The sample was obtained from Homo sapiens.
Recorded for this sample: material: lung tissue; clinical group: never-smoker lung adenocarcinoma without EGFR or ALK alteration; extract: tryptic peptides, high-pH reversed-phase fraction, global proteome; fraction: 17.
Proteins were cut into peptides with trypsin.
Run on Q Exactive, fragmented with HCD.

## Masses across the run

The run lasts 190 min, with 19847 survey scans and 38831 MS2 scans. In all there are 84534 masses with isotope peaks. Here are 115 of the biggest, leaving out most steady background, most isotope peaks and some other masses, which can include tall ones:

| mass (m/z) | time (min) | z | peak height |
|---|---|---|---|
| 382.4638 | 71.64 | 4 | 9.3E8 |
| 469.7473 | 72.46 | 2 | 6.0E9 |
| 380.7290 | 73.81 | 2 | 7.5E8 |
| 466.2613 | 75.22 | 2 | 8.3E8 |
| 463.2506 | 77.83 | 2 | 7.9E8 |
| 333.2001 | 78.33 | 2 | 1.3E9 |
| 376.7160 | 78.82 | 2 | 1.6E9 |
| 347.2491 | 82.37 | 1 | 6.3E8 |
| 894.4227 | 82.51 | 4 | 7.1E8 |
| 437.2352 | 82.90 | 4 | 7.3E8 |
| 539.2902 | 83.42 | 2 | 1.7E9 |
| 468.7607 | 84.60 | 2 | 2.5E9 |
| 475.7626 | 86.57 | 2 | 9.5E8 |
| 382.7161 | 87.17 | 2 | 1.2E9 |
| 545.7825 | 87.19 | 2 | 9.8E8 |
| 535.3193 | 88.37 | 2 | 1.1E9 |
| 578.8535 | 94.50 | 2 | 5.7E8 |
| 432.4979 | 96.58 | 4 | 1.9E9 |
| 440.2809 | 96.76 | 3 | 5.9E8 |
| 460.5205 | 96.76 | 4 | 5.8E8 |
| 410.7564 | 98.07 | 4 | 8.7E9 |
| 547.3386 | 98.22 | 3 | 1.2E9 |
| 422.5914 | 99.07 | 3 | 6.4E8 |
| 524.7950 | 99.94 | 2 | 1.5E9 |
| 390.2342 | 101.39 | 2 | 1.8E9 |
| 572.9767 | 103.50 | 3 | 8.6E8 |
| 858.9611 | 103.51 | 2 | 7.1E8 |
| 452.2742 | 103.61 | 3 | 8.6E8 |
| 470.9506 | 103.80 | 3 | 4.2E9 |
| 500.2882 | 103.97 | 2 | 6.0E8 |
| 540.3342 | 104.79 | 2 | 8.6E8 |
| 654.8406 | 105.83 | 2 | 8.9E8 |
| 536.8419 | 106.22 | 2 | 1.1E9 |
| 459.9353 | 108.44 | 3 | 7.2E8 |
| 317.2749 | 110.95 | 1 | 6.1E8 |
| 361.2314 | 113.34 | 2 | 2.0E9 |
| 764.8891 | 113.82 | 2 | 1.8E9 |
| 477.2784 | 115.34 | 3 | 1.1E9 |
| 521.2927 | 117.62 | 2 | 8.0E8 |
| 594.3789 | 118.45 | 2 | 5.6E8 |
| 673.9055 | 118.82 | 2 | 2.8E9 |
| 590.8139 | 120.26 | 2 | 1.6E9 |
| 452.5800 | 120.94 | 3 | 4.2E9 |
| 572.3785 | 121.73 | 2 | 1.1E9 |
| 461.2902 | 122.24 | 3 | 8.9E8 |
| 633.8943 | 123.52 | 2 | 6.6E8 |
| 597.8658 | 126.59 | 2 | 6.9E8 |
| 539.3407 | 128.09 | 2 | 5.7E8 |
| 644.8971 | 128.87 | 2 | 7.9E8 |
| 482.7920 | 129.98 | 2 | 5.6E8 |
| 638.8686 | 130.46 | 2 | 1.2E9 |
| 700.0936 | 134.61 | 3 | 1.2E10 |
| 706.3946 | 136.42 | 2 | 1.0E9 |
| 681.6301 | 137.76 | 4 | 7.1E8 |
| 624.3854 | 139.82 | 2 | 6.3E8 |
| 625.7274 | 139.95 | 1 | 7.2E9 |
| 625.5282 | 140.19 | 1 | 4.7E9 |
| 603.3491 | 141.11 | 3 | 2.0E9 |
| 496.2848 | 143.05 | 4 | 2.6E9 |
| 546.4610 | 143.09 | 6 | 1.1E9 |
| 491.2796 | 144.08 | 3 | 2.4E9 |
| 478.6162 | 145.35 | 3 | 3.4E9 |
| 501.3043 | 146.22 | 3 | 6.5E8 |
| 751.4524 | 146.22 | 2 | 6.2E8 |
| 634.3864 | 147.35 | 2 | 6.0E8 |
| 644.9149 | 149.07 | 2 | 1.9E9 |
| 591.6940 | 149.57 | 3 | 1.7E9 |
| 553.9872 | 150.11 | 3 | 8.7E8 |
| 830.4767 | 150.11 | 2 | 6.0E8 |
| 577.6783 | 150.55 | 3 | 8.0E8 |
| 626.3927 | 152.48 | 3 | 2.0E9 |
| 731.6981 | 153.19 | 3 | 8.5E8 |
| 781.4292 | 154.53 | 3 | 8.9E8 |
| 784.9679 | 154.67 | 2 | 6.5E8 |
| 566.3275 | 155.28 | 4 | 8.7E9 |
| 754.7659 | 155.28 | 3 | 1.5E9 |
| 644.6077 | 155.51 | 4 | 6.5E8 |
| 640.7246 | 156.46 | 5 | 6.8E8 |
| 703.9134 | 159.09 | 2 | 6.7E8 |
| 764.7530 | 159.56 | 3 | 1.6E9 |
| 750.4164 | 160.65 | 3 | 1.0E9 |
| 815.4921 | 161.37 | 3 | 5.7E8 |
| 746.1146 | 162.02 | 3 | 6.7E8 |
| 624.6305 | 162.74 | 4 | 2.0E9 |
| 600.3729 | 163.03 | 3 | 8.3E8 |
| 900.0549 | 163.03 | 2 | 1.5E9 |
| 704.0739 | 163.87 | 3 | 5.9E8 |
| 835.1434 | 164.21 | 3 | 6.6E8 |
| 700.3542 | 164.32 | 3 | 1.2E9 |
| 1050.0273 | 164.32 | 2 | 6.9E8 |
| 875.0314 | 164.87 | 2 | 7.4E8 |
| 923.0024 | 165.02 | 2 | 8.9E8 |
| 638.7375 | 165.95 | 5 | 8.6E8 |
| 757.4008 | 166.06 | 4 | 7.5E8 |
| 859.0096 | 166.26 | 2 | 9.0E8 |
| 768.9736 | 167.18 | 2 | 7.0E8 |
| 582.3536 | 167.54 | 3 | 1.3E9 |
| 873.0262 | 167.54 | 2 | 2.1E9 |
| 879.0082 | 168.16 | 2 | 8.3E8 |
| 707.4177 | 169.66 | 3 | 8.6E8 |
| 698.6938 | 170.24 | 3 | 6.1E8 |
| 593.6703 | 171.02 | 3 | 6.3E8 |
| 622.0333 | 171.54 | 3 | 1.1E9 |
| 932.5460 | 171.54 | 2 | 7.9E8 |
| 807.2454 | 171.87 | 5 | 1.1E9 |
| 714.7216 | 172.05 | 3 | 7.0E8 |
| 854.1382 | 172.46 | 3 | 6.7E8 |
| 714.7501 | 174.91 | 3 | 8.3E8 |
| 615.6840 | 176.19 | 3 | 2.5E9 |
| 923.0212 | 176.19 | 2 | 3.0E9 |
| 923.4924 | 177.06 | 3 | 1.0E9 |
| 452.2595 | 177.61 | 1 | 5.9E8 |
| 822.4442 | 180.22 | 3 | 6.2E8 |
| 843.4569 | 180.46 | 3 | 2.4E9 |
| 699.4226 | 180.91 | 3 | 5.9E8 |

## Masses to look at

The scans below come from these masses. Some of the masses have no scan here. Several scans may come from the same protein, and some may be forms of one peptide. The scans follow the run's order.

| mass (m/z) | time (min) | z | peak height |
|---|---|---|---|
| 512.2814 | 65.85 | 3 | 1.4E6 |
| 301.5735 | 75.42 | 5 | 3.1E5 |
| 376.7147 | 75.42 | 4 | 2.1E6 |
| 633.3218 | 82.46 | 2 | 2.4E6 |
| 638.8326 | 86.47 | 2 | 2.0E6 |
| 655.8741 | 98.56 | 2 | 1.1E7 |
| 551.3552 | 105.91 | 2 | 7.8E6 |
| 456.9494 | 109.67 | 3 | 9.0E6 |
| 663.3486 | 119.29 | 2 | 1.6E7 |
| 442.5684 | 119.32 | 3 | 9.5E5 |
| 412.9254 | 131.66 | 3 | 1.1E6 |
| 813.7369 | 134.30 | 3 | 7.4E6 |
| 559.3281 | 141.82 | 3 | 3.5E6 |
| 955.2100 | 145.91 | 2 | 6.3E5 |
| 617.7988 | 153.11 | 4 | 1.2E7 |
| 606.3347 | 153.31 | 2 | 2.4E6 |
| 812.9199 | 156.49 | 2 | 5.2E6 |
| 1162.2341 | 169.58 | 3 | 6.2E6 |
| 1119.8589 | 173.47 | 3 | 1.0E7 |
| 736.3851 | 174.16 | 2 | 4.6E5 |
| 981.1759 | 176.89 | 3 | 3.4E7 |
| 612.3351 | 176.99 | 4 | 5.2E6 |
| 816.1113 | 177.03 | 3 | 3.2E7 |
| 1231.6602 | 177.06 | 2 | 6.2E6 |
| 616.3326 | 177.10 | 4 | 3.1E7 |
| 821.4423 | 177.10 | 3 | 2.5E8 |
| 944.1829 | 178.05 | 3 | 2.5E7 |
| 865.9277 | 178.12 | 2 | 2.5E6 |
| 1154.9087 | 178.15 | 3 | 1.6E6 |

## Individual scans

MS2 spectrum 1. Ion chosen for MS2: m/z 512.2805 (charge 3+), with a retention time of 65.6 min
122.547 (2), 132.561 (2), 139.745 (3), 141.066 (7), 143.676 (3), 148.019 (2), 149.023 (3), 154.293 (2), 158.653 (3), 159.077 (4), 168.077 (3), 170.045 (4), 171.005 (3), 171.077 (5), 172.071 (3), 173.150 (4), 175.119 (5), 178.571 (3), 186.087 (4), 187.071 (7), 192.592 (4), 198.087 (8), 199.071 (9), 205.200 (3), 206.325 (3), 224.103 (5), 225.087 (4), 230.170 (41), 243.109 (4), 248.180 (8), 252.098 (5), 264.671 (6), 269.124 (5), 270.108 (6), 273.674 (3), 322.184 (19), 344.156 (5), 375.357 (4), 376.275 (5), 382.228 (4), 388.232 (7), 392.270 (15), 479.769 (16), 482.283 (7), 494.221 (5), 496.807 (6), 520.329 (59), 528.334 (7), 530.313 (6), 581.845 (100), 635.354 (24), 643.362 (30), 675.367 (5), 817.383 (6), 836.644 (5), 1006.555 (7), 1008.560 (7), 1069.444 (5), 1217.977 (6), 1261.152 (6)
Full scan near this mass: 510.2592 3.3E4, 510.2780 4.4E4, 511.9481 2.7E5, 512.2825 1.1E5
Top hit: none found

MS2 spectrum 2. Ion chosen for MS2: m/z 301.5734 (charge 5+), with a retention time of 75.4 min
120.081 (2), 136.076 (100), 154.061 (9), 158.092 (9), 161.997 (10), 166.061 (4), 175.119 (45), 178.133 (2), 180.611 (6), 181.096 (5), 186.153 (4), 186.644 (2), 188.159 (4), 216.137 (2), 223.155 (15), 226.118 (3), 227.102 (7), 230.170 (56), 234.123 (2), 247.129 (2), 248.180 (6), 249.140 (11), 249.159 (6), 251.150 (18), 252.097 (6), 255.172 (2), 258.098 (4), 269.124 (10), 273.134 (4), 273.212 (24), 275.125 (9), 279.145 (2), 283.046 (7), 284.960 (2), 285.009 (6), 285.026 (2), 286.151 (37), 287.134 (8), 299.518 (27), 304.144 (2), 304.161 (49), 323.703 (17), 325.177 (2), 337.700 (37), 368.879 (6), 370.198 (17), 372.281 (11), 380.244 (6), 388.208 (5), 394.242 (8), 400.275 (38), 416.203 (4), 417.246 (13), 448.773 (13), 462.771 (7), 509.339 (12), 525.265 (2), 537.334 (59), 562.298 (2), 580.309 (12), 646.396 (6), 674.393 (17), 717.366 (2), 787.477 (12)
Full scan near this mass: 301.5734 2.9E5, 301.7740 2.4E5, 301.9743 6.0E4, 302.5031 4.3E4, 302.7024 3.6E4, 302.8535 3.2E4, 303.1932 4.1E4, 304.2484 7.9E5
Top hit: (tmt)-AVHHLHYIER
Assignment confidence: confident, 99%
From: Small ribosomal subunit protein uS5m (MRPS5, P82675)
Peak identities: Imm-Y (136.076); b3 (537.334); tag ion (230.170); y2 (304.161); y1 (175.119); b2 (400.275); y2-H2O (286.151); b4++ (337.700); a1 (273.212); int(HL) (251.150); b4 (674.393); int(HL-CO) (223.155); y3 (417.246); y4 (580.309); b5 (787.477); a3 (509.339); a2 (372.281); int(HH) (275.125); y1-NH3 (158.092); b5++ (394.242); y2-NH3 (287.134); b6++ (462.771); a4 (646.396); int(HHL) (388.208); int(HHLH) (525.265); int(HH-CO) (247.129); y5 (717.366); y4-H2O (562.298)

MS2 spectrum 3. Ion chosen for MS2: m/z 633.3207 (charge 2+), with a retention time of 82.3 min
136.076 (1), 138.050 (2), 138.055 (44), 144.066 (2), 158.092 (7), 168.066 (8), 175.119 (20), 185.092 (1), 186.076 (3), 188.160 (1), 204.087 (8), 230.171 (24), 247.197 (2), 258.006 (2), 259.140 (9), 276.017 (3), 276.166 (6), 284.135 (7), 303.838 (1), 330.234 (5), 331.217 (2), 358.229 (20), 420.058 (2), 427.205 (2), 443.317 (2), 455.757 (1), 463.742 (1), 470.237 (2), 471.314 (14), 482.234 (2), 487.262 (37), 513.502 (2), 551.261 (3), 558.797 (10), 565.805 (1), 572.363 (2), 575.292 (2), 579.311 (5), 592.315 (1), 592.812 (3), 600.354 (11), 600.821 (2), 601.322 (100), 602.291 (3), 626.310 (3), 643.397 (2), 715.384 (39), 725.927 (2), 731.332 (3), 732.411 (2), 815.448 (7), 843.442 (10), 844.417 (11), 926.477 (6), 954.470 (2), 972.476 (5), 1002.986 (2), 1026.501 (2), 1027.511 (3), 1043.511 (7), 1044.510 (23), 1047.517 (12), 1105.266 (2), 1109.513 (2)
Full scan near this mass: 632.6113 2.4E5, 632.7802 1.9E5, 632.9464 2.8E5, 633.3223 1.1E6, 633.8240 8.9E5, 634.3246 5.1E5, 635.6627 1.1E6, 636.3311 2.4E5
Top hit: (tmt)-QIEDQM(ox)TR
Assignment confidence: confident, 99%
From: Protein mono-ADP-ribosyltransferase PARP4 (PARP4, Q9UKK3)
Peak identities: prec-CH4SO++ (601.322); b4 (715.384); y4-CH4SO (487.262); tag ion (230.171); b1 (358.229); y1 (175.119); b2 (471.314); b3 (600.354); y7-CH4SO (844.417); b5 (843.442); y2-NH3 (259.140); y1-NH3 (158.092); a5 (815.448); b6-CH4SO (926.477); y2 (276.166); a1 (330.234); y5-CH4SO (602.291); y4 (551.261); y6-CH4SO (731.332); a3 (572.363); a2 (443.317)

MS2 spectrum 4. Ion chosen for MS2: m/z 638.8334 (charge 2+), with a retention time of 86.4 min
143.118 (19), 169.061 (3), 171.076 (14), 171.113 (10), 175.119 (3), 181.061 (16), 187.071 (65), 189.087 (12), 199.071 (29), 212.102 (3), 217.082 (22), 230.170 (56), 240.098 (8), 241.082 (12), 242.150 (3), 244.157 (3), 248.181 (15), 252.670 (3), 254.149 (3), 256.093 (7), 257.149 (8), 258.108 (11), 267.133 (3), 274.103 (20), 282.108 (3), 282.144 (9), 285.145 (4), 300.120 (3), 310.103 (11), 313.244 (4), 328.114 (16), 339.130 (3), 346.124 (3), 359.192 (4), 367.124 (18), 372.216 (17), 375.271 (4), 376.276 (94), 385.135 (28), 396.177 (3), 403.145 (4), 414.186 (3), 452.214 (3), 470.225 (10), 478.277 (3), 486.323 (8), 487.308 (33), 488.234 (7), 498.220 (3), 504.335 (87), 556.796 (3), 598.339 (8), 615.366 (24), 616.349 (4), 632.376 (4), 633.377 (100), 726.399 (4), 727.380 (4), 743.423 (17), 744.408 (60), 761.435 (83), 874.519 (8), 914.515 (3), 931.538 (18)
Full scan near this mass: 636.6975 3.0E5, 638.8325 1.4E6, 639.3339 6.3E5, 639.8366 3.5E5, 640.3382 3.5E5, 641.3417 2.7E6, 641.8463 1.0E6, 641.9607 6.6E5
Top hit: ESEGLQEQK(tmt)
Assignment confidence: confident, 99%
From: Testis-expressed protein 10 (TEX10, Q9NXF1)
Peak identities: y3 (633.377); y1 (376.276); y2 (504.335); y4 (761.435); int(EG) (187.071); y4-NH3 (744.408); tag ion (230.170); y2-NH3 (487.308); b2-H2O (199.071); b4-H2O (385.135); y3-H2O (615.366); b2 (217.082); int(SEG) (274.103); int(GL-CO) (143.118); y6 (931.538); y4-H2O++ (372.216); y4-H2O (743.423); b3-H2O (328.114); a2 (189.087); int(QE) (258.108); int(GL) (171.113); int(QE-H2O) (240.098); y5 (874.519); y2-H2O (486.323); int(SEG-H2O) (256.093); y3-NH3 (616.349); b4 (403.145); int(EG-H2O) (169.061); int(LQ) (242.150); y6-NH3 (914.515); b5-H2O (498.220); b3 (346.124)

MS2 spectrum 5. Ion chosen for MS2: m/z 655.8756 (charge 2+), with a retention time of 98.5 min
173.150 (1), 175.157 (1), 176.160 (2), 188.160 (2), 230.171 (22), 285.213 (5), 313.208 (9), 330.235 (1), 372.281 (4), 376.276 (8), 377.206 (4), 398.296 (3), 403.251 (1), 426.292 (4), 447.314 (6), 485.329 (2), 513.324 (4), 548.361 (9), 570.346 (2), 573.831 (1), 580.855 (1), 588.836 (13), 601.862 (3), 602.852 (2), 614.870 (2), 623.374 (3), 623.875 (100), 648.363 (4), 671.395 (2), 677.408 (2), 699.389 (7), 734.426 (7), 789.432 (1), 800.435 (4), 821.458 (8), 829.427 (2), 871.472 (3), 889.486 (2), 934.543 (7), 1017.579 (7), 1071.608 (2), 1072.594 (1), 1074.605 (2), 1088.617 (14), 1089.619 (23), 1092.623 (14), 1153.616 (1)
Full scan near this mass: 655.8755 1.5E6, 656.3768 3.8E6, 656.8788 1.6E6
Top hit: (tmt)-M(ox)LSGETAK(tmt)
Assignment confidence: confident, 99%
From: Pyruvate kinase PKM (PKM, P14618) (or a close relative)
Peak identities: prec-CH4SO++ (623.875); tag ion (230.171); y3 (548.361); y1 (376.276); y6 (821.458); y5 (734.426); y7 (934.543); b5-CH4SO (699.389); y2 (447.314); b2-CH4SO (426.292); b3-CH4SO (513.324); b6-CH4SO (800.435); b1 (377.206); b7-CH4SO (871.472); y4 (677.408); b4-CH4SO (570.346)

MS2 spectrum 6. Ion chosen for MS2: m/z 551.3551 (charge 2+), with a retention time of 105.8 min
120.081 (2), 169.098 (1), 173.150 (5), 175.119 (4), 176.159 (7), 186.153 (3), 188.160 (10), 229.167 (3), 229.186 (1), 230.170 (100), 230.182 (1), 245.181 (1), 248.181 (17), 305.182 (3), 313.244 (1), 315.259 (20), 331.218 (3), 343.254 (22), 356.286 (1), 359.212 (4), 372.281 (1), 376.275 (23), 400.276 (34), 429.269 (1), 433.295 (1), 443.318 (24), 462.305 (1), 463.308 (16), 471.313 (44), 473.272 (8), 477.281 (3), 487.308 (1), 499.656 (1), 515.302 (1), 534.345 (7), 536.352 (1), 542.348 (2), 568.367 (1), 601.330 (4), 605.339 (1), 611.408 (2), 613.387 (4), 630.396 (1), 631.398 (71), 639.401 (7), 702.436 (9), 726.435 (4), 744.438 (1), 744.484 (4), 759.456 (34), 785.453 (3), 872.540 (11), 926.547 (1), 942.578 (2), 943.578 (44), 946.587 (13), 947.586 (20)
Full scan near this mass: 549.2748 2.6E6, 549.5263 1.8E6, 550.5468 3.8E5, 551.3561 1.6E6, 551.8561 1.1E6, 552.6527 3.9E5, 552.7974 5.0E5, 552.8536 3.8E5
Top hit: (tmt)-LGAPASK(tmt)
Assignment confidence: confident, 99%
From: Chitinase-3-like protein 1 (CHI3L1, P36222) (or a close relative)
Peak identities: tag ion (230.170); y4 (631.398); b3 (471.313); b2 (400.276); y6 (759.456); a3 (443.318); y1 (376.275); b1 (343.254); a1 (315.259); y2 (463.308); y5 (702.436); y3 (534.345); b5 (639.401); b6 (726.435); y4-H2O (613.387); a5 (611.408); prec-H2O++ (542.348); b4 (568.367); int(AP) (169.098); a2 (372.281)

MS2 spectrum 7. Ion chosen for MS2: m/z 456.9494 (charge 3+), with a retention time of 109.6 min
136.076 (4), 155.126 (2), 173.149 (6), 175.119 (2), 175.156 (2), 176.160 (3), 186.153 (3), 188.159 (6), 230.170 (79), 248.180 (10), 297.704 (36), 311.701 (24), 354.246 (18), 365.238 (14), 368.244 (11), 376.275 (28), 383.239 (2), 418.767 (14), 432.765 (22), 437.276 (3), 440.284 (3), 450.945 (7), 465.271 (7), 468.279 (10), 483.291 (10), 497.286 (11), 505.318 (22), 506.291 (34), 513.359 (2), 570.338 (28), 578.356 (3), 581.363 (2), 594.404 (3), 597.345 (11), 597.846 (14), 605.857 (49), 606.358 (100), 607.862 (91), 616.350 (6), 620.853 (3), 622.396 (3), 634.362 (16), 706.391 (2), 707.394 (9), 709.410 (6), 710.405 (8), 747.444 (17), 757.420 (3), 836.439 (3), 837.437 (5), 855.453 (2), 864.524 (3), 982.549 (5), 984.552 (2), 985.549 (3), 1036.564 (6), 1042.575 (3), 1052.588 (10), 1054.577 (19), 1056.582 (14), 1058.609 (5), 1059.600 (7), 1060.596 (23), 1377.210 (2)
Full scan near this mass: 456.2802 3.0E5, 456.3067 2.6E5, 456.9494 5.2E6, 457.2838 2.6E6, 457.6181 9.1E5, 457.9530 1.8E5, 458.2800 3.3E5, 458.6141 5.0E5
Top hit: (tmt)-RHVLEEK(tmt)
Assignment confidence: tentative, 60%
Other contenders: (tmt)-RHVELEK(tmt) (doubtful, 5%)
These differ by one swap of neighbours.
Peak identities under the best match: tag ion (230.170); y1 (376.275); b3++ (311.701); y2 (505.318); b5++ (432.765); y4 (747.444); y3 (634.362); b4++ (368.244); b6++ (497.286); prec-H2O+++ (450.945); y3-H2O (616.350); b5 (864.524); a3 (594.404); b3 (622.396)

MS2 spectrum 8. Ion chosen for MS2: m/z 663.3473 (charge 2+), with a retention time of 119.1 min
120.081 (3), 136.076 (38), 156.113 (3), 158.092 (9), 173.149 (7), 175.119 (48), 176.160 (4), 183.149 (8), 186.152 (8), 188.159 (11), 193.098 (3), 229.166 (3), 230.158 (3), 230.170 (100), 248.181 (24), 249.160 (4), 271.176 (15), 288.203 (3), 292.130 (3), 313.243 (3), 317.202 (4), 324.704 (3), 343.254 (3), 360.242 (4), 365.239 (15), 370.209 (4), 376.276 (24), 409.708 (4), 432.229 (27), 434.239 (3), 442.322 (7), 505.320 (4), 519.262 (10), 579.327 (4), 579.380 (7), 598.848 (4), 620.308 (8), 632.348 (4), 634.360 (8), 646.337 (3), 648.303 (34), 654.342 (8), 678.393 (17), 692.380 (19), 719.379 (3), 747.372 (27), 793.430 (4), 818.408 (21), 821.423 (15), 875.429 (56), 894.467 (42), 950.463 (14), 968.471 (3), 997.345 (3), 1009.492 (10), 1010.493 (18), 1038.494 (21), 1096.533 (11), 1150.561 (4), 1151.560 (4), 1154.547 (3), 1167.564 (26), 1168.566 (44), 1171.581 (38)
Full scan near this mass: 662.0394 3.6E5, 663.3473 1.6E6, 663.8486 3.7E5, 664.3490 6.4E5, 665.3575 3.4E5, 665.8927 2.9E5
Top hit: (tmt)-SDSEVAGYIR
Assignment confidence: confident, 99%
From: Probable serine carboxypeptidase CPVL (CPVL, Q9H3G5)
Peak identities: tag ion (230.170); b7 (875.429); y1 (175.119); y8 (894.467); Imm-Y (136.076); b4 (648.303); b5 (747.372); b2 (432.229); b6 (818.408); b8 (1038.494); a8 (1010.493); y6 (678.393); y2-NH3 (271.176); b3 (519.262); y9 (1009.492); y1-NH3 (158.092); a4 (620.308); prec-H2O++ (654.342); y5 (579.327); b1 (317.202); y2 (288.203); int(AGY) (292.130); a5 (719.379); y3-NH3 (434.239)

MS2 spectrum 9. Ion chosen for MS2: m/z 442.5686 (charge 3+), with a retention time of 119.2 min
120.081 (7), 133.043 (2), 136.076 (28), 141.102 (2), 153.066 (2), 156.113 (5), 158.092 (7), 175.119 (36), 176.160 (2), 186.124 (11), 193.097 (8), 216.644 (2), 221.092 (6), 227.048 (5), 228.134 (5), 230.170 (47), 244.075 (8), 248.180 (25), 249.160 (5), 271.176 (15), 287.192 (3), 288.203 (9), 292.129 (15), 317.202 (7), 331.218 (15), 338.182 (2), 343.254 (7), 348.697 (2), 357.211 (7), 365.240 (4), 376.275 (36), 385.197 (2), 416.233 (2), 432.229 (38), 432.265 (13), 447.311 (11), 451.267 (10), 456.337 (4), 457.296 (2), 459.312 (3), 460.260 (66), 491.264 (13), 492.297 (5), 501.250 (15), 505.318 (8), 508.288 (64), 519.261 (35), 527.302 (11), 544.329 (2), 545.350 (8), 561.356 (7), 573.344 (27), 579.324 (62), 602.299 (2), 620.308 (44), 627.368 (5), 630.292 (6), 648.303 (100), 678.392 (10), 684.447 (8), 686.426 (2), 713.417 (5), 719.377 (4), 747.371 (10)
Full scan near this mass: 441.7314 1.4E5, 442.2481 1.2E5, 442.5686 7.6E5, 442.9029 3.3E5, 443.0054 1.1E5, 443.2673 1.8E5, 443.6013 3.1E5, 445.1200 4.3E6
The same neutral mass as scan 8, in a different charge state and at about the same time. Shared peaks include that scan's b2, b3, b4, b5, y1, y2, y5 and y6.
Top hit: (tmt)-SDSEVAGYIR
Assignment confidence: confident, 99%
From: Probable serine carboxypeptidase CPVL (CPVL, Q9H3G5)
Peak identities: b4 (648.303); y4 (508.288); y5 (579.324); tag ion (230.170); a4 (620.308); b2 (432.229); y1 (175.119); b3 (519.261); Imm-Y (136.076); y2-NH3 (271.176); b3-H2O (501.250); int(AGY) (292.129); a3 (491.264); b5 (747.371); y6 (678.392); y3 (451.267); y2 (288.203); int(GY-CO) (193.097); b1 (317.202); y1-NH3 (158.092); int(GY) (221.092); b4-H2O (630.292); int(VAG) (228.134); a5 (719.377)

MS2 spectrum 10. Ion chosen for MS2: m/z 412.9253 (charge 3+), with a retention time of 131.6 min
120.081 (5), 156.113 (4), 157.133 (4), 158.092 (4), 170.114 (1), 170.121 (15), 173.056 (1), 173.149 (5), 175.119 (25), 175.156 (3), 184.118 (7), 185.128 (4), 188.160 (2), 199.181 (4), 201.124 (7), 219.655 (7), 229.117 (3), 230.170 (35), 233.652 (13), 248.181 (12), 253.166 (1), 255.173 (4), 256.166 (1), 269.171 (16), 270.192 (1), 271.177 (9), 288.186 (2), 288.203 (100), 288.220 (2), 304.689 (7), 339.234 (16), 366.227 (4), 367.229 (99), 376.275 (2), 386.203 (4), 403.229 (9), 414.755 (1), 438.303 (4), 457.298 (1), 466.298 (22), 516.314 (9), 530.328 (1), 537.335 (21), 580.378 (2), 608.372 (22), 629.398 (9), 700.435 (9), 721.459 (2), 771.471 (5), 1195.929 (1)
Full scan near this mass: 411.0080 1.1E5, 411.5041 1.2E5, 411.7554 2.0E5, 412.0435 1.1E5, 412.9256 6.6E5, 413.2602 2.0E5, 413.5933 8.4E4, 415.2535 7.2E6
Top hit: (tmt)-HVAALLDIR
Assignment confidence: confident, 99%
From: Exocyst complex component 3-like protein 2 (EXOC3L2, Q2M3D2)
Peak identities: y2 (288.203); b1 (367.229); tag ion (230.170); y1 (175.119); b4 (608.372); b2 (466.298); b3 (537.335); a1 (339.234); b3++ (269.171); b2++ (233.652); y4 (516.314); y3 (403.229); y2-NH3 (271.177); y5 (629.398); y6 (700.435); int(LD-CO) (201.124); b1++ (184.118); b4++ (304.689); y7 (771.471); y1-NH3 (158.092); int(AL-CO) (157.133); y3-NH3 (386.203); a2 (438.303); int(AL) (185.128); int(LD) (229.117); a4 (580.378); b5 (721.459); int(AAL) (256.166); y2-H2O (270.192)

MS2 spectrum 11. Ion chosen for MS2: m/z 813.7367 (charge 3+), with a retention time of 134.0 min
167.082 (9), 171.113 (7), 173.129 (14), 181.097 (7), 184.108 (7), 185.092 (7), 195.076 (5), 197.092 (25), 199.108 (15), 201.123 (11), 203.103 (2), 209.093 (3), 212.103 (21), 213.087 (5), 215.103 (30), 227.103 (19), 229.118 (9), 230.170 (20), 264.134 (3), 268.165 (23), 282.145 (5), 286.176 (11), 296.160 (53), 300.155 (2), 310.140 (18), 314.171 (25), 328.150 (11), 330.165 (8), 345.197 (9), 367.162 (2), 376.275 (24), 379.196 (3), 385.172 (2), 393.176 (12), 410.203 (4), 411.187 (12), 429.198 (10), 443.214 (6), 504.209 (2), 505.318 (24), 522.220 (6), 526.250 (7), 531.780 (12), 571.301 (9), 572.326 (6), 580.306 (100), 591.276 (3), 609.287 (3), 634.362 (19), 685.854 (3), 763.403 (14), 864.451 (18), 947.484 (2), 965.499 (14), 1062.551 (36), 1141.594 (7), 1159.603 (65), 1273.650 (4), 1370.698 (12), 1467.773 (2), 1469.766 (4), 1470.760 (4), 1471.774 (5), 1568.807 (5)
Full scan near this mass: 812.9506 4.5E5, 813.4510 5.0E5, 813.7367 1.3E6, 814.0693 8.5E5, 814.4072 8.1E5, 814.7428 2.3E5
Top hit: (ac)-ATVEPETTPTPNPPTTEEEK(tmt)
Assignment confidence: confident, 99%
From: Eukaryotic translation initiation factor 4E (EIF4E, P06730)
Peak identities: y8++ (580.306); y8 (1159.603); b3-H2O (296.160); y7 (1062.551); b2 (215.103); b2-H2O (197.092); b3 (314.171); y1 (376.275); y2 (505.318); int(PN) (212.103); tag ion (230.170); y3 (634.362); int(EP) (227.103); y5 (864.451); int(PET-H2O) (310.140); int(TP) (199.108); int(TV-CO) (173.129); y4 (763.403); y6 (965.499); y7++ (531.780); y10 (1370.698); int(TV) (201.123); a3 (286.176); int(PET) (328.150); int(PETT) (429.198); y8-H2O++ (571.301); int(VE) (229.118); int(TVE) (330.165); int(TP-CO) (171.113); int(PN-CO) (184.108); y8-H2O (1141.594); int(PETTP) (526.250); int(TP-H2O) (181.097); int(TT-H2O) (185.092); b4 (443.214); int(TTP-H2O) (282.145); y12 (1568.807); int(PTPN) (410.203); y9 (1273.650); y10++ (685.854); int(EP-H2O) (209.093); int(TTP) (300.155); int(TT) (203.103); y6-H2O (947.484)

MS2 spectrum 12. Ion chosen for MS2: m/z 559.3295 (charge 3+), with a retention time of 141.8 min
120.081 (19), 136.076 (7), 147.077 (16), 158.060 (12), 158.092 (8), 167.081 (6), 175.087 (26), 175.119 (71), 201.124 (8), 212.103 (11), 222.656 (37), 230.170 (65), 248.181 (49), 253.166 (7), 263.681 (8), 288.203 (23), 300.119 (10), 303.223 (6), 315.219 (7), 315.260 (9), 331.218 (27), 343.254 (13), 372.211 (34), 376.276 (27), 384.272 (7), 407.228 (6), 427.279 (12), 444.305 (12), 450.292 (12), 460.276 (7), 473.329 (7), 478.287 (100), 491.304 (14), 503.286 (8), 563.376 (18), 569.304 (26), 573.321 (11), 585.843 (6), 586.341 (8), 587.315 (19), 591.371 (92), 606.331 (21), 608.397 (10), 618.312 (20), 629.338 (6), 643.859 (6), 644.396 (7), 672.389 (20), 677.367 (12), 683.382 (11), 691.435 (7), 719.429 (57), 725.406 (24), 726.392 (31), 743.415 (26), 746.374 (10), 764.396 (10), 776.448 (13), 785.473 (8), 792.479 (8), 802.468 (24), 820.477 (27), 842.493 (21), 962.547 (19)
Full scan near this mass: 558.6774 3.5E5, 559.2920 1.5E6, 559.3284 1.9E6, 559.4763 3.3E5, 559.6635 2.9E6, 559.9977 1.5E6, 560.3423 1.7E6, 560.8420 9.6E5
Top hit: (tmt)-TFIQTLPSDLRR
Assignment confidence: confident, 98%
From: E3 ubiquitin-protein ligase HUWE1 (HUWE1, Q7Z6Z7)
Peak identities: b2 (478.287); b3 (591.371); y1 (175.119); tag ion (230.170); b4 (719.429); y3++ (222.656); y6++ (372.211); y6-NH3 (726.392); b5 (820.477); b1 (331.218); int(PSDLR) (569.304); y6 (743.415); b5-H2O (802.468); y6-H2O (725.406); Imm-F (120.081); a3 (563.376); y3-NH3 (427.279); y3 (444.305); a2 (450.292); int(PSD) (300.119); a5 (792.479); y1-NH3 (158.092); b2-H2O (460.276); a4 (691.435); a1 (303.223); y5-NH3 (629.338)

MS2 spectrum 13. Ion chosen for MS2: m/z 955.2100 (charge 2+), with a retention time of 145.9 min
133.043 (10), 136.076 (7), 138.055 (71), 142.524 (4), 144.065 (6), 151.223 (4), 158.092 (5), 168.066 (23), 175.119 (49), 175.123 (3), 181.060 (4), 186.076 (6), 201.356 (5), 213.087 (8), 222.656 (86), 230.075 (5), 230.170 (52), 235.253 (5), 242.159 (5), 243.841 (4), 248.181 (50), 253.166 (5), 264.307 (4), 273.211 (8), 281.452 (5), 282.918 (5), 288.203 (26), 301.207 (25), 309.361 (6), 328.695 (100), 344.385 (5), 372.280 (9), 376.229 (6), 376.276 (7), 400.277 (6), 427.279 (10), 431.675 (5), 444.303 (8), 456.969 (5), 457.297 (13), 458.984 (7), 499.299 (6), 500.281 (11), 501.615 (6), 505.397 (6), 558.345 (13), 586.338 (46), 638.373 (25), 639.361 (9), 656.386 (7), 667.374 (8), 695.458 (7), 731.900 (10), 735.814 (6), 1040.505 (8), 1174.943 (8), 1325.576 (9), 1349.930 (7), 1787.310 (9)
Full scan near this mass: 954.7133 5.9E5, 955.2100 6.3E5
Top hit: no confident match

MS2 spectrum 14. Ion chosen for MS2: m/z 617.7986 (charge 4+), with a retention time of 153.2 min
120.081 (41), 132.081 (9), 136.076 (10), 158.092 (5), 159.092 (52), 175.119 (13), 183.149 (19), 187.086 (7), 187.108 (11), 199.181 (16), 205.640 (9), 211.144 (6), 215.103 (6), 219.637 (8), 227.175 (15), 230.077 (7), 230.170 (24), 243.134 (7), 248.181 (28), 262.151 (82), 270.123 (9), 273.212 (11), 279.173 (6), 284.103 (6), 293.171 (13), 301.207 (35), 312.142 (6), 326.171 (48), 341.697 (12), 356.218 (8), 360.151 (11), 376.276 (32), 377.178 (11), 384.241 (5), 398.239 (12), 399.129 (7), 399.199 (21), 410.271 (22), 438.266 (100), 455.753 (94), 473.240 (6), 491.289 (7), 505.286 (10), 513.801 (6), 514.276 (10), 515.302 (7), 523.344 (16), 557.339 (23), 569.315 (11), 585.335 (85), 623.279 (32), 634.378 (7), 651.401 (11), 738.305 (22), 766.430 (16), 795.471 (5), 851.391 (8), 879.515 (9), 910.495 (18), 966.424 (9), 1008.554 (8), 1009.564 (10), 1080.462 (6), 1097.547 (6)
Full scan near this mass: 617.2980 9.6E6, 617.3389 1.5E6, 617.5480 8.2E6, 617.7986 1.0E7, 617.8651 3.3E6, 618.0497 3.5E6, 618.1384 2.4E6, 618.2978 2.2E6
Top hit: (tmt)-AHFPLDVQWNDLDYM(ox)DSR picked at isotope +1
Assignment confidence: fairly confident, 85%
From: Lysosomal alpha-glucosidase (GAA, P10253)
Peak identities: b2 (438.266); b6++ (455.753); b3 (585.335); y2 (262.151); Imm-W (159.092); int(PLD) (326.171); Imm-F (120.081); b1 (301.207); y5-CH4SO (623.279); tag ion (230.170); a3 (557.339); y6-CH4SO (738.305); a2 (410.271); int(PL-CO) (183.149); b6 (910.495); b3++ (293.171); y1 (175.119); b4++ (341.697); b5++ (398.239); y3 (377.178); y3-NH3 (360.151); int(DV-CO) (187.108); b8++ (569.315); a1 (273.212); b7++ (505.286); b7 (1009.564); Imm-Y (136.076); y7-CH4SO (851.391); b2++ (219.637); int(ND) (230.077); int(PL) (211.144); y9-CH4SO (1080.462); int(DV) (215.103); int(FPLD) (473.240); y1-NH3 (158.092); b5 (795.471)

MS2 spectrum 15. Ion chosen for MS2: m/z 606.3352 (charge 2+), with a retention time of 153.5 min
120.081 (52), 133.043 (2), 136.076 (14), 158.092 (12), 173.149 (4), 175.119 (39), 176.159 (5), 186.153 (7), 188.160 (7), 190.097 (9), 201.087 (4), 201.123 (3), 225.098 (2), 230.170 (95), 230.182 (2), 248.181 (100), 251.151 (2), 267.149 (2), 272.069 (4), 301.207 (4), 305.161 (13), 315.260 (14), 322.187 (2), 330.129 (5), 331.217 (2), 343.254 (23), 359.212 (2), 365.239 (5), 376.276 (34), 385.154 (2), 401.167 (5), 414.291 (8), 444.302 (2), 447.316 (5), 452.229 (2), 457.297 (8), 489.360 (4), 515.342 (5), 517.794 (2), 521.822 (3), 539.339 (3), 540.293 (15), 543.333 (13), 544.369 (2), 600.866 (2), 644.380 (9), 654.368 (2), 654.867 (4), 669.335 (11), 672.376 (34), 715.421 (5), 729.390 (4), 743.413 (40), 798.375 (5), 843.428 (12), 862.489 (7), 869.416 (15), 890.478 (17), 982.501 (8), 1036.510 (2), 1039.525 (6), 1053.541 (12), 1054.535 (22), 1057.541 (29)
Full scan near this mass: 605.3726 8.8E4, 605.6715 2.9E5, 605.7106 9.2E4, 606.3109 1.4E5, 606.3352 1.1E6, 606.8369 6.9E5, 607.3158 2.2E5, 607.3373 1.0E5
Top hit: (tmt)-LAEEAFFR
Assignment confidence: confident, 99%
From: Furin (FURIN, P09958)
Peak identities: tag ion (230.170); Imm-F (120.081); b5 (743.413); y1 (175.119); b4 (672.376); b1 (343.254); b6 (890.478); y7 (869.416); y4 (540.293); a1 (315.260); b3 (543.333); y2-NH3 (305.161); y1-NH3 (158.092); y5 (669.335); a4 (644.380); b2 (414.291); a6 (862.489); a3 (515.342); int(AEE) (330.129); a5 (715.421); int(AEEA) (401.167); y6 (798.375); int(AE) (201.087); y2 (322.187); y3-NH3 (452.229); b4-H2O (654.368)

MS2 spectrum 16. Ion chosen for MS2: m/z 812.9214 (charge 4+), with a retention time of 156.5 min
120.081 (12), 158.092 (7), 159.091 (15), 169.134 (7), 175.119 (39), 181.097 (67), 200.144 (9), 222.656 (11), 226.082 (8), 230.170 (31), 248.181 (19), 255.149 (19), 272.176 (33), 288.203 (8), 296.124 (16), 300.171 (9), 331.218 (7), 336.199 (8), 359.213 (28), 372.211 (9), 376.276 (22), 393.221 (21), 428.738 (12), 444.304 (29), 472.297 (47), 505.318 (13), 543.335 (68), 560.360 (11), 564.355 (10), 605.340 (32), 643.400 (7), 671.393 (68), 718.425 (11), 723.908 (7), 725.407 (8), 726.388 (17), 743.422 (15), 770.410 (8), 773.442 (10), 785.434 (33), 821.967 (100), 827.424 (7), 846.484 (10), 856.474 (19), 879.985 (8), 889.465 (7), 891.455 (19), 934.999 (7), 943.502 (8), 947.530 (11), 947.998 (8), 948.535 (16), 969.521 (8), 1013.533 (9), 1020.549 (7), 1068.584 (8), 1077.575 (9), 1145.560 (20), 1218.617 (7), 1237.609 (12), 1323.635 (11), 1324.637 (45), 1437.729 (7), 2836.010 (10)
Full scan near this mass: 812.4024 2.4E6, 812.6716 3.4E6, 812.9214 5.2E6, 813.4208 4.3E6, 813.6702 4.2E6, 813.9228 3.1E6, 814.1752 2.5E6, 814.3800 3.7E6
Top hit: (tmt)-ELAQNASSDTPM(ox)DPVTFIQTLPSDLRR picked at isotope +1
Assignment confidence: fairly confident, 85%
Other contenders: (tmt)-ELAQNASSDTP(ox)MDPVTFIQTLPSDLRR picked at isotope +1 (doubtful, 15%)
The site of the modification is ambiguous.
From: E3 ubiquitin-protein ligase HUWE1 (HUWE1, Q7Z6Z7)
Peak identities under the best match: y14++ (821.967); b3 (543.335); b4 (671.393); b2 (472.297); y1 (175.119); b5 (785.434); tag ion (230.170); y3 (444.304); b1 (359.213); b9 (1145.560); b6 (856.474); y6-NH3 (726.388); y6 (743.422); Imm-F (120.081); y3++ (222.656); y13++ (773.442); y6++ (372.211); y9-NH3 (1068.584); b7 (943.502); y6-H2O (725.407); a4 (643.400); y2 (331.218); y12++ (723.908); y1-NH3 (158.092)

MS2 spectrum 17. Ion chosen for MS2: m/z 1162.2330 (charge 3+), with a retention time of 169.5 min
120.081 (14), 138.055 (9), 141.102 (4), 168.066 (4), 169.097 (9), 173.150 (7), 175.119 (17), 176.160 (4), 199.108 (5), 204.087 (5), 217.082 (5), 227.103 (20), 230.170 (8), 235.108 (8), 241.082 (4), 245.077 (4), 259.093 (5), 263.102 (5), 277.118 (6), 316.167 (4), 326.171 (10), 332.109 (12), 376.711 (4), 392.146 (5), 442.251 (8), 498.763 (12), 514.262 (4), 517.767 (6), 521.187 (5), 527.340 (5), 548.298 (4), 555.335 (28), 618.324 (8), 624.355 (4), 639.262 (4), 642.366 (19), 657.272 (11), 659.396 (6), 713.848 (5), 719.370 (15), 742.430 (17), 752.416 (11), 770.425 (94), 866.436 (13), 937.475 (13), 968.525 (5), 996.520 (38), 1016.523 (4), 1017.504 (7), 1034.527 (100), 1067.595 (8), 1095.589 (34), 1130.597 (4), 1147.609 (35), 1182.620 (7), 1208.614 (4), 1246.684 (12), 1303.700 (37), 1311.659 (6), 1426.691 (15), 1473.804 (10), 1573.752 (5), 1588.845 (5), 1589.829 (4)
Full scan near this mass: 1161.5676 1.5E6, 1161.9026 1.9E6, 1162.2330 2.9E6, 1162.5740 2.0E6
Top hit: (tmt)-M(ox)ELSQPEVSEDFEEDGLGVLPAFTSNLER picked at isotope +1
Assignment confidence: fairly confident, 85%
From: Protein mono-ADP-ribosyltransferase PARP4 (PARP4, Q9UKK3)
Peak identities: y9 (1034.527); b5-CH4SO (770.425); b7-CH4SO (996.520); y12 (1303.700); y10 (1147.609); b8-CH4SO (1095.589); b3-CH4SO (555.335); b4-CH4SO (642.366); y1 (175.119); b11-CH4SO (1426.691); y6 (719.370); Imm-F (120.081); y7 (866.436); y8 (937.475); int(SED) (332.109); y11 (1246.684); int(PEVSED) (657.272); int(PEV) (326.171); y14 (1473.804); b2-CH4SO (442.251); y5 (618.324); tag ion (230.170); b9-CH4SO (1182.620); y9-NH3 (1017.504); b10-CH4SO (1311.659); y9++ (517.767); y15 (1588.845); b12-CH4SO (1573.752); int(EDFE) (521.187); int(EDF) (392.146); int(PAF) (316.167); y4-NH3 (514.262); y9-H2O (1016.523)

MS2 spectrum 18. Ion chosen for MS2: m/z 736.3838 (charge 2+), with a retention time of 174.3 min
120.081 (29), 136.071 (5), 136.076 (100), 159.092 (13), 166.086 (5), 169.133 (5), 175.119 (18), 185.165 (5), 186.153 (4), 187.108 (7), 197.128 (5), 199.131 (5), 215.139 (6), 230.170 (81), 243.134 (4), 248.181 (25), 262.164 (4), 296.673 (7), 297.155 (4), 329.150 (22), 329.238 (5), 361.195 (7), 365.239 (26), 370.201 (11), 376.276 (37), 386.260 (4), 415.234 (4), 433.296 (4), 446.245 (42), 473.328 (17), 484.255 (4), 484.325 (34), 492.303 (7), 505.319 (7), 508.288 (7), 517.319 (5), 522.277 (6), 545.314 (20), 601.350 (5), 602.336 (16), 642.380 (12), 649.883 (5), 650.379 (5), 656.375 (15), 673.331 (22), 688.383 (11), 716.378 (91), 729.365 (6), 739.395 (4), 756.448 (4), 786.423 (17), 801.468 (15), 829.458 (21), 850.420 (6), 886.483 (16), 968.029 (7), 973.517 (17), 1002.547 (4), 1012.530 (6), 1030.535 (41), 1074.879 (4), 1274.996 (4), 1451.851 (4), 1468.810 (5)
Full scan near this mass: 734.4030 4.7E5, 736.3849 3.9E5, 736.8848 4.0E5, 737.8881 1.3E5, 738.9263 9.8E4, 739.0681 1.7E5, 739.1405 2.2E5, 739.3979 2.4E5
Top hit: (tmt)-TDVGNLGSGIYF
Assignment confidence: confident, 99%
From: Protein mono-ADP-ribosyltransferase PARP4 (PARP4, Q9UKK3)
Peak identities: Imm-Y (136.076); b5 (716.378); tag ion (230.170); b2 (446.245); b9 (1030.535); Imm-F (120.081); y2 (329.150); b6 (829.458); b3 (545.314); b8 (973.517); b4 (602.336); b7 (886.483); a6 (801.468); a5 (688.383); b9-H2O (1012.530); y1 (166.086); a3 (517.319); a9 (1002.547)

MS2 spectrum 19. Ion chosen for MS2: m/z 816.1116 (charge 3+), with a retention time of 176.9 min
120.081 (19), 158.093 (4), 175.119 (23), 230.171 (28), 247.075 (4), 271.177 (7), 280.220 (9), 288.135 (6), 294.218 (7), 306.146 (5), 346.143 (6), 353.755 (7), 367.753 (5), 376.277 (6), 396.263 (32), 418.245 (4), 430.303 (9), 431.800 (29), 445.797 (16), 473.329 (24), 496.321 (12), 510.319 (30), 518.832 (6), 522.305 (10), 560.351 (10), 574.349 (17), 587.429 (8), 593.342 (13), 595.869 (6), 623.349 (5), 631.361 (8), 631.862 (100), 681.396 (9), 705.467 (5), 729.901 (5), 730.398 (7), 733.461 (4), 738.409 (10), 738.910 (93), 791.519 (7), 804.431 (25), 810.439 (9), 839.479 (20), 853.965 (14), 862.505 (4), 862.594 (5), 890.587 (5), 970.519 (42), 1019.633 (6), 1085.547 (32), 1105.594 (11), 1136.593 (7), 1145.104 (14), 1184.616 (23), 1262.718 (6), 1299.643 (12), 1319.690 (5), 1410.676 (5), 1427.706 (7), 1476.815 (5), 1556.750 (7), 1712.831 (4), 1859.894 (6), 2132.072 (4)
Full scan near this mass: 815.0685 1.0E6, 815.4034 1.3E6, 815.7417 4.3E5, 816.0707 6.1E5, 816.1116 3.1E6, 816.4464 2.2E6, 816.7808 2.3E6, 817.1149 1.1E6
Top hit: (tmt)-K(tmt)FGVEQDVDMVFASFIR
Assignment confidence: confident, 99%
From: Pyruvate kinase PKM (PKM, P14618)
Peak identities: b7++ (631.862); b9++ (738.910); y8 (970.519); y9 (1085.547); b3++ (396.263); b5++ (510.319); tag ion (230.171); b10++ (804.431); y1 (175.119); y10 (1184.616); y7 (839.479); Imm-F (120.081); b6++ (574.349); b4++ (445.797); b11++ (853.965); y5 (593.342); y11 (1299.643); y4 (522.305); prec-NH3+++ (810.439); b8++ (681.396); b1 (587.429); b9-NH3++ (730.398); b3 (791.519); y13 (1556.750); b1++ (294.218); y12 (1427.706); y2-NH3 (271.177); b5 (1019.633); int(FAS-H2O) (288.135); y16 (1859.894); int(VDM) (346.143); b7 (1262.718); y12-NH3 (1410.676); a4 (862.594); b9 (1476.815); b2++ (367.753); b4 (890.587); b7-NH3++ (623.349); b9-H2O++ (729.901); int(FAS) (306.146); y3-NH3 (418.245); y15 (1712.831); int(DM) (247.075); y1-NH3 (158.093)

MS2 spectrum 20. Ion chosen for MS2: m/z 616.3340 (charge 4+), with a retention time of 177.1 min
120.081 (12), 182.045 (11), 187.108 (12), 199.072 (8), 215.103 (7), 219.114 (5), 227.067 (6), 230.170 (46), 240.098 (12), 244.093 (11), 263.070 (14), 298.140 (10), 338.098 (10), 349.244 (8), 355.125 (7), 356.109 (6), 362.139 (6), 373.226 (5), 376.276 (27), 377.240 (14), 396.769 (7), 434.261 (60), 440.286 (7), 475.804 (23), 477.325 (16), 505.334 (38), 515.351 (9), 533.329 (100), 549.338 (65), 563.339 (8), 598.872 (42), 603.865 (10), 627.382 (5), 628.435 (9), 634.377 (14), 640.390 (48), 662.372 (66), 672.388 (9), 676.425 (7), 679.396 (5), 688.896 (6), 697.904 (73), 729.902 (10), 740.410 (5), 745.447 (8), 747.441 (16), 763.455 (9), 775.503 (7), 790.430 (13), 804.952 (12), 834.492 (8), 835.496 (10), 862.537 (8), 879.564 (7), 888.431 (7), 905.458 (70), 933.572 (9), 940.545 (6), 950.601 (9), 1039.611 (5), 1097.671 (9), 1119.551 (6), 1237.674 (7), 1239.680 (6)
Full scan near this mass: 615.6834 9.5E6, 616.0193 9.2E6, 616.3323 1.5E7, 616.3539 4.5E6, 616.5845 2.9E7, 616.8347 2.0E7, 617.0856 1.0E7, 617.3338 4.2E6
Top hit: (tmt)-FGVEQDVDM(ox)VFASFIRK(tmt)
Assignment confidence: confident, 99%
From: Pyruvate kinase PKM (PKM, P14618)
Peak identities: b3 (533.329); y10-CH4SO++ (697.904); b6 (905.458); b4 (662.372); y7++ (549.338); b2 (434.261); tag ion (230.170); y8++ (598.872); a3 (505.334); y1 (376.276); y6++ (475.804); int(DM(ox)) (263.070); a4 (634.377); b1 (377.240); b5 (790.430); int(DV-CO) (187.108); Imm-F (120.081); int(QD) (244.093); y10++ (729.902); y3-NH3 (628.435); y2-NH3 (515.351); y9++ (672.388); y6 (950.601); y7 (1097.671); y6-NH3 (933.572); y5-NH3 (862.537); a1 (349.244); y5++ (440.286); b6-NH3 (888.431); int(DV) (215.103); y5 (879.564); y4++ (396.769); y4-NH3 (775.503); int(VDM(ox)) (362.139); b8 (1119.551); int(FA) (219.114)
Further peaks fit a co-eluting peptide: (tmt)-VSFLSALEEYTK(tmt) [z=3] - y2 (477.325); b3 (563.339); y3 (640.390); b4 (676.425); b5 (763.455); b6 (834.492)

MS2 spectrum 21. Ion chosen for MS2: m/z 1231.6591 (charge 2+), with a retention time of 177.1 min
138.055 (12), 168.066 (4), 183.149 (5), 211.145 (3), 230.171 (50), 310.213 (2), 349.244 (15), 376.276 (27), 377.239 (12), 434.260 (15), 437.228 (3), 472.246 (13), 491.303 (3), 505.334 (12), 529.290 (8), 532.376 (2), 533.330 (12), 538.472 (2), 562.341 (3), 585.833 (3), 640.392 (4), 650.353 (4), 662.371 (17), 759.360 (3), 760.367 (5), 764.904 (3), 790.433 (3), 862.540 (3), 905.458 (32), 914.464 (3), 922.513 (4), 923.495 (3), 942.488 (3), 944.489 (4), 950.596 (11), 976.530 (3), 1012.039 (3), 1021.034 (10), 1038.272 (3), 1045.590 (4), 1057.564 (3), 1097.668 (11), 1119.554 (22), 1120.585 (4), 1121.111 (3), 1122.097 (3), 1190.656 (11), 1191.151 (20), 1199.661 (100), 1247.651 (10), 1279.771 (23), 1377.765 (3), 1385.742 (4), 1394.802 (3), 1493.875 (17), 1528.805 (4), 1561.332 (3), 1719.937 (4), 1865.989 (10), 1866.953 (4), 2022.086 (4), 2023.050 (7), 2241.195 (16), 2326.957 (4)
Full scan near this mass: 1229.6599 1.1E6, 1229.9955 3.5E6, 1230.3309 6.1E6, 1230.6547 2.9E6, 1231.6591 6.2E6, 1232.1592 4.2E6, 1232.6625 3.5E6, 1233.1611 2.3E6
Same neutral mass as scan 20, in a different charge state and at about the same time. Shared peaks include scan 20's b3, b4, b5, b6, b8, y1, y6 and y7.
Top hit: (tmt)-FGVEQDVDM(ox)VFASFIRK(tmt)
Assignment confidence: confident, 99%
From: Pyruvate kinase PKM (PKM, P14618)
Peak identities: prec-CH4SO++ (1199.661); tag ion (230.171); b6 (905.458); y1 (376.276); y9-CH4SO (1279.771); b8 (1119.554); b4 (662.371); y11-CH4SO (1493.875); a1 (349.244); b2 (434.260); b1 (377.239); b3 (533.330); a3 (505.334); y6 (950.596); y7 (1097.668); y14-CH4SO (1865.989); b16-CH4SO (2023.050); y16-CH4SO (2022.086); b15-CH4SO (1866.953); y10-CH4SO (1394.802); y5-NH3 (862.540); b5 (790.433); y2 (532.376)

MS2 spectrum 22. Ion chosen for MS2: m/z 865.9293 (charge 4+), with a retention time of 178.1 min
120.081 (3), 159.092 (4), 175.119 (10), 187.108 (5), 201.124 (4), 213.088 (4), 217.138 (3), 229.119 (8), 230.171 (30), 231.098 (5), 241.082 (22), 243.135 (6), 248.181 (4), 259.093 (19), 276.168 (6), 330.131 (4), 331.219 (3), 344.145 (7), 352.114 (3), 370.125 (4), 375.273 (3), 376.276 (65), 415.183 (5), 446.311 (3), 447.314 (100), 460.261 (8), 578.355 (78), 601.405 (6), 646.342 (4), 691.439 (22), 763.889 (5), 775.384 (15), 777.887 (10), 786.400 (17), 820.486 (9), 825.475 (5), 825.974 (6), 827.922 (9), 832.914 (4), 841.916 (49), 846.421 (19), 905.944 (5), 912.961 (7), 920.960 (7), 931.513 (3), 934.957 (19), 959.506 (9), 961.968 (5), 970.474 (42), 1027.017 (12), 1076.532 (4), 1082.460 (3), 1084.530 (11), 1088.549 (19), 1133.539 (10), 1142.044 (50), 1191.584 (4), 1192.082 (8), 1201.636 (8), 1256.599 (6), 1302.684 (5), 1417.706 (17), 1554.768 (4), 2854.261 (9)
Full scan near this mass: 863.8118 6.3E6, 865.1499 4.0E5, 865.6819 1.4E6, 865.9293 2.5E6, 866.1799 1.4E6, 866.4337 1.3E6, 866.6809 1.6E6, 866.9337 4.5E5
Top hit: (tmt)-TEWEALELTDHQWALDDVEEELMAK(tmt) picked at isotope +1
Assignment confidence: confident, 99%
From: ER membrane protein complex subunit 3 (EMC3, Q9P0I2)
Peak identities: y2 (447.314); y3 (578.355); y1 (376.276); b17++ (1142.044); b12++ (841.916); b14++ (970.474); tag ion (230.171); y4 (691.439); int(EE-H2O) (241.082); b7 (1088.549); int(EE) (259.093); b5 (846.421); b13++ (934.957); b10 (1417.706); b4 (775.384); b15++ (1027.017); b16++ (1084.530); b17-NH3++ (1133.539); b11++ (777.887); y5 (820.486); b6 (959.506); b18++ iso1 (1192.082); b8 (1201.636); b2 (460.261); int(LD) (229.119); int(LDD) (344.145); int(LE) (243.135); b9 (1302.684); b14-NH3++ (961.968); int(EE-CO) (231.098); int(ALDD) (415.183); Imm-W (159.092); b3 (646.342); int(LD-CO) (201.124); b11 (1554.768); int(DDV) (330.131); b18++ (1191.584); b12-H2O++ (832.914); y6-H2O (931.513); b1 (331.219)

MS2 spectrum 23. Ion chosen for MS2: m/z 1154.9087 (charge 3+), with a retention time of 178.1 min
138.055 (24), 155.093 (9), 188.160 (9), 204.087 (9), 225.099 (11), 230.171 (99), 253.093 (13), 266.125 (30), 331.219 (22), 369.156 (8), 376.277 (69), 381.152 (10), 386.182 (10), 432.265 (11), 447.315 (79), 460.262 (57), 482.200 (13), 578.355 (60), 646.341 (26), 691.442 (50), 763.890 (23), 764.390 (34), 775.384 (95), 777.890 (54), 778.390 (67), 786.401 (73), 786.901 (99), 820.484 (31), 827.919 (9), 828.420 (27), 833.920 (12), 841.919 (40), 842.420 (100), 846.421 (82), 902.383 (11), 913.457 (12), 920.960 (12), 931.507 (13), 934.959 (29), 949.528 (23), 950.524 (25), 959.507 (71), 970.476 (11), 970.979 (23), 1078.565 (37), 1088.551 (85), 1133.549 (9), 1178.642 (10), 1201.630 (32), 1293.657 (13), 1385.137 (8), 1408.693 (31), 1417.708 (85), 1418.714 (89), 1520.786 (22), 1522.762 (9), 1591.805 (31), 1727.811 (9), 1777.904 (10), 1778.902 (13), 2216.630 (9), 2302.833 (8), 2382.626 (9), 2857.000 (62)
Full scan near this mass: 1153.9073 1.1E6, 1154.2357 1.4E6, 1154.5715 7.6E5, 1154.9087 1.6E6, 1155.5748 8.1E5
Top hit: (tmt)-TEWEALELTDHQWALDDVEEELMAK(tmt) picked at isotope +3
Assignment confidence: confident, 99%
From: ER membrane protein complex subunit 3 (EMC3, Q9P0I2)
Peak identities: b12++ iso1 (842.420); tag ion (230.171); b4 (775.384); b10 iso1 (1418.714); b10 (1417.708); b7 (1088.551); b5 (846.421); y2 (447.315); b6 (959.507); y1 (376.277); b11++ iso1 (778.390); y3 (578.355); b2 (460.262); b11++ (777.890); y4 (691.442); b12++ (841.919); y7 (1078.565); b8 (1201.630); y5 (820.484); y12 (1591.805); int(HQ) (266.125); b13++ (934.959); b5-H2O (828.420); b3 (646.341); y6 iso1 (950.524); b14++ iso1 (970.979); y6 (949.528); y11 (1520.786); b1 (331.219); y6-H2O (931.507); int(DH) (253.093); y13 iso1 (1778.902); int(TDHQ) (482.200); a2 (432.265); b14++ (970.476); int(DH-CO) (225.099); int(QWA) (386.182); int(DHQ) (381.152); y13 (1777.904); b21++ (1385.137)

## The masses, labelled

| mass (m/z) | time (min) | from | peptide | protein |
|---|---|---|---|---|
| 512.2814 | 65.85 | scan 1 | unknown | - |
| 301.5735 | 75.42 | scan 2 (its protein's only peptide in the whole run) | (tmt)-AVHHLHYIER | MRPS5 (rests on one peptide) |
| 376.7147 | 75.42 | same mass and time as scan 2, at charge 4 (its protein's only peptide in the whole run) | (tmt)-AVHHLHYIER | MRPS5 (rests on one peptide) |
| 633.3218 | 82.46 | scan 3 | (tmt)-QIEDQM(ox)TR | PARP4 |
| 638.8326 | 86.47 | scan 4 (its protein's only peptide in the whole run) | ESEGLQEQK(tmt) | TEX10 (rests on one peptide) |
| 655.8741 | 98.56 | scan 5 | (tmt)-M(ox)LSGETAK(tmt) | PKM (or a close relative) |
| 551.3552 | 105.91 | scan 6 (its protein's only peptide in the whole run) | (tmt)-LGAPASK(tmt) | CHI3L1 (or a close relative) (rests on one peptide) |
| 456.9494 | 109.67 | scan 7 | (tmt)-RHVLEEK(tmt) (uncertain) | - |
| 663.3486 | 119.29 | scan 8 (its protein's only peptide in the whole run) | (tmt)-SDSEVAGYIR | CPVL (rests on one peptide) |
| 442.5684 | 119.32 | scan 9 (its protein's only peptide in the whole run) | (tmt)-SDSEVAGYIR | CPVL (rests on one peptide) |
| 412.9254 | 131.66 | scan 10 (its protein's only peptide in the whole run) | (tmt)-HVAALLDIR | EXOC3L2 (rests on one peptide) |
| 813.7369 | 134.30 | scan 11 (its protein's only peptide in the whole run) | (ac)-ATVEPETTPTPNPPTTEEEK(tmt) | EIF4E (rests on one peptide) |
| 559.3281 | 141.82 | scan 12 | (tmt)-TFIQTLPSDLRR | HUWE1 |
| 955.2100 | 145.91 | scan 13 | unknown | - |
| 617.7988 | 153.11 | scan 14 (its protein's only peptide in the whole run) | (tmt)-AHFPLDVQWNDLDYM(ox)DSR picked at isotope +1 | GAA (rests on one peptide) |
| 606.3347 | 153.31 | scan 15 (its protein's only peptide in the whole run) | (tmt)-LAEEAFFR | FURIN (rests on one peptide) |
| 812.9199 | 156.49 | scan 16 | (tmt)-ELAQNASSDTPM(ox)DPVTFIQTLPSDLRR picked at isotope +1 (site uncertain) | HUWE1 |
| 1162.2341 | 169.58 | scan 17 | (tmt)-M(ox)ELSQPEVSEDFEEDGLGVLPAFTSNLER picked at isotope +1 | PARP4 |
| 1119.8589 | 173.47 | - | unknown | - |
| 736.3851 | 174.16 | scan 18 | (tmt)-TDVGNLGSGIYF | PARP4 |
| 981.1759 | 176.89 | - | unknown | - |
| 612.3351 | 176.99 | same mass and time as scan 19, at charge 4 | (tmt)-K(tmt)FGVEQDVDMVFASFIR | PKM |
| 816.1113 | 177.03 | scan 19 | (tmt)-K(tmt)FGVEQDVDMVFASFIR | PKM |
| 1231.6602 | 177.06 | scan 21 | (tmt)-FGVEQDVDM(ox)VFASFIRK(tmt) | PKM |
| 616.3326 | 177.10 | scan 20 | (tmt)-FGVEQDVDM(ox)VFASFIRK(tmt) | PKM |
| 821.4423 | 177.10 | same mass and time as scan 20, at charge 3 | (tmt)-FGVEQDVDM(ox)VFASFIRK(tmt) | PKM |
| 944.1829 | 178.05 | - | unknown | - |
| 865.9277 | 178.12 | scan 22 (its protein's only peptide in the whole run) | (tmt)-TEWEALELTDHQWALDDVEEELMAK(tmt) picked at isotope +1 | EMC3 (rests on one peptide) |
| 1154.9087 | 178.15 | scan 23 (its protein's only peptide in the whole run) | (tmt)-TEWEALELTDHQWALDDVEEELMAK(tmt) picked at isotope +3 | EMC3 (rests on one peptide) |

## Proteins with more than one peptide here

- Scans 3, 17 and 18: 3 peptides of Protein mono-ADP-ribosyltransferase PARP4 (PARP4, Q9UKK3). These scans cover residues 467-478, 1038-1045 and 1250-1278 of its 1724 residues.
- Scans 5, 19, 20 and 21: 3 peptides of Pyruvate kinase PKM (PKM, P14618). These scans cover residues 230-247 and 360-367 of its 531 residues. 1 of the peptides could also come from a close relative.
- Scans 12 and 16: 2 peptides of E3 ubiquitin-protein ligase HUWE1 (HUWE1, Q7Z6Z7). These scans cover residues 3045-3071 of its 4374 residues.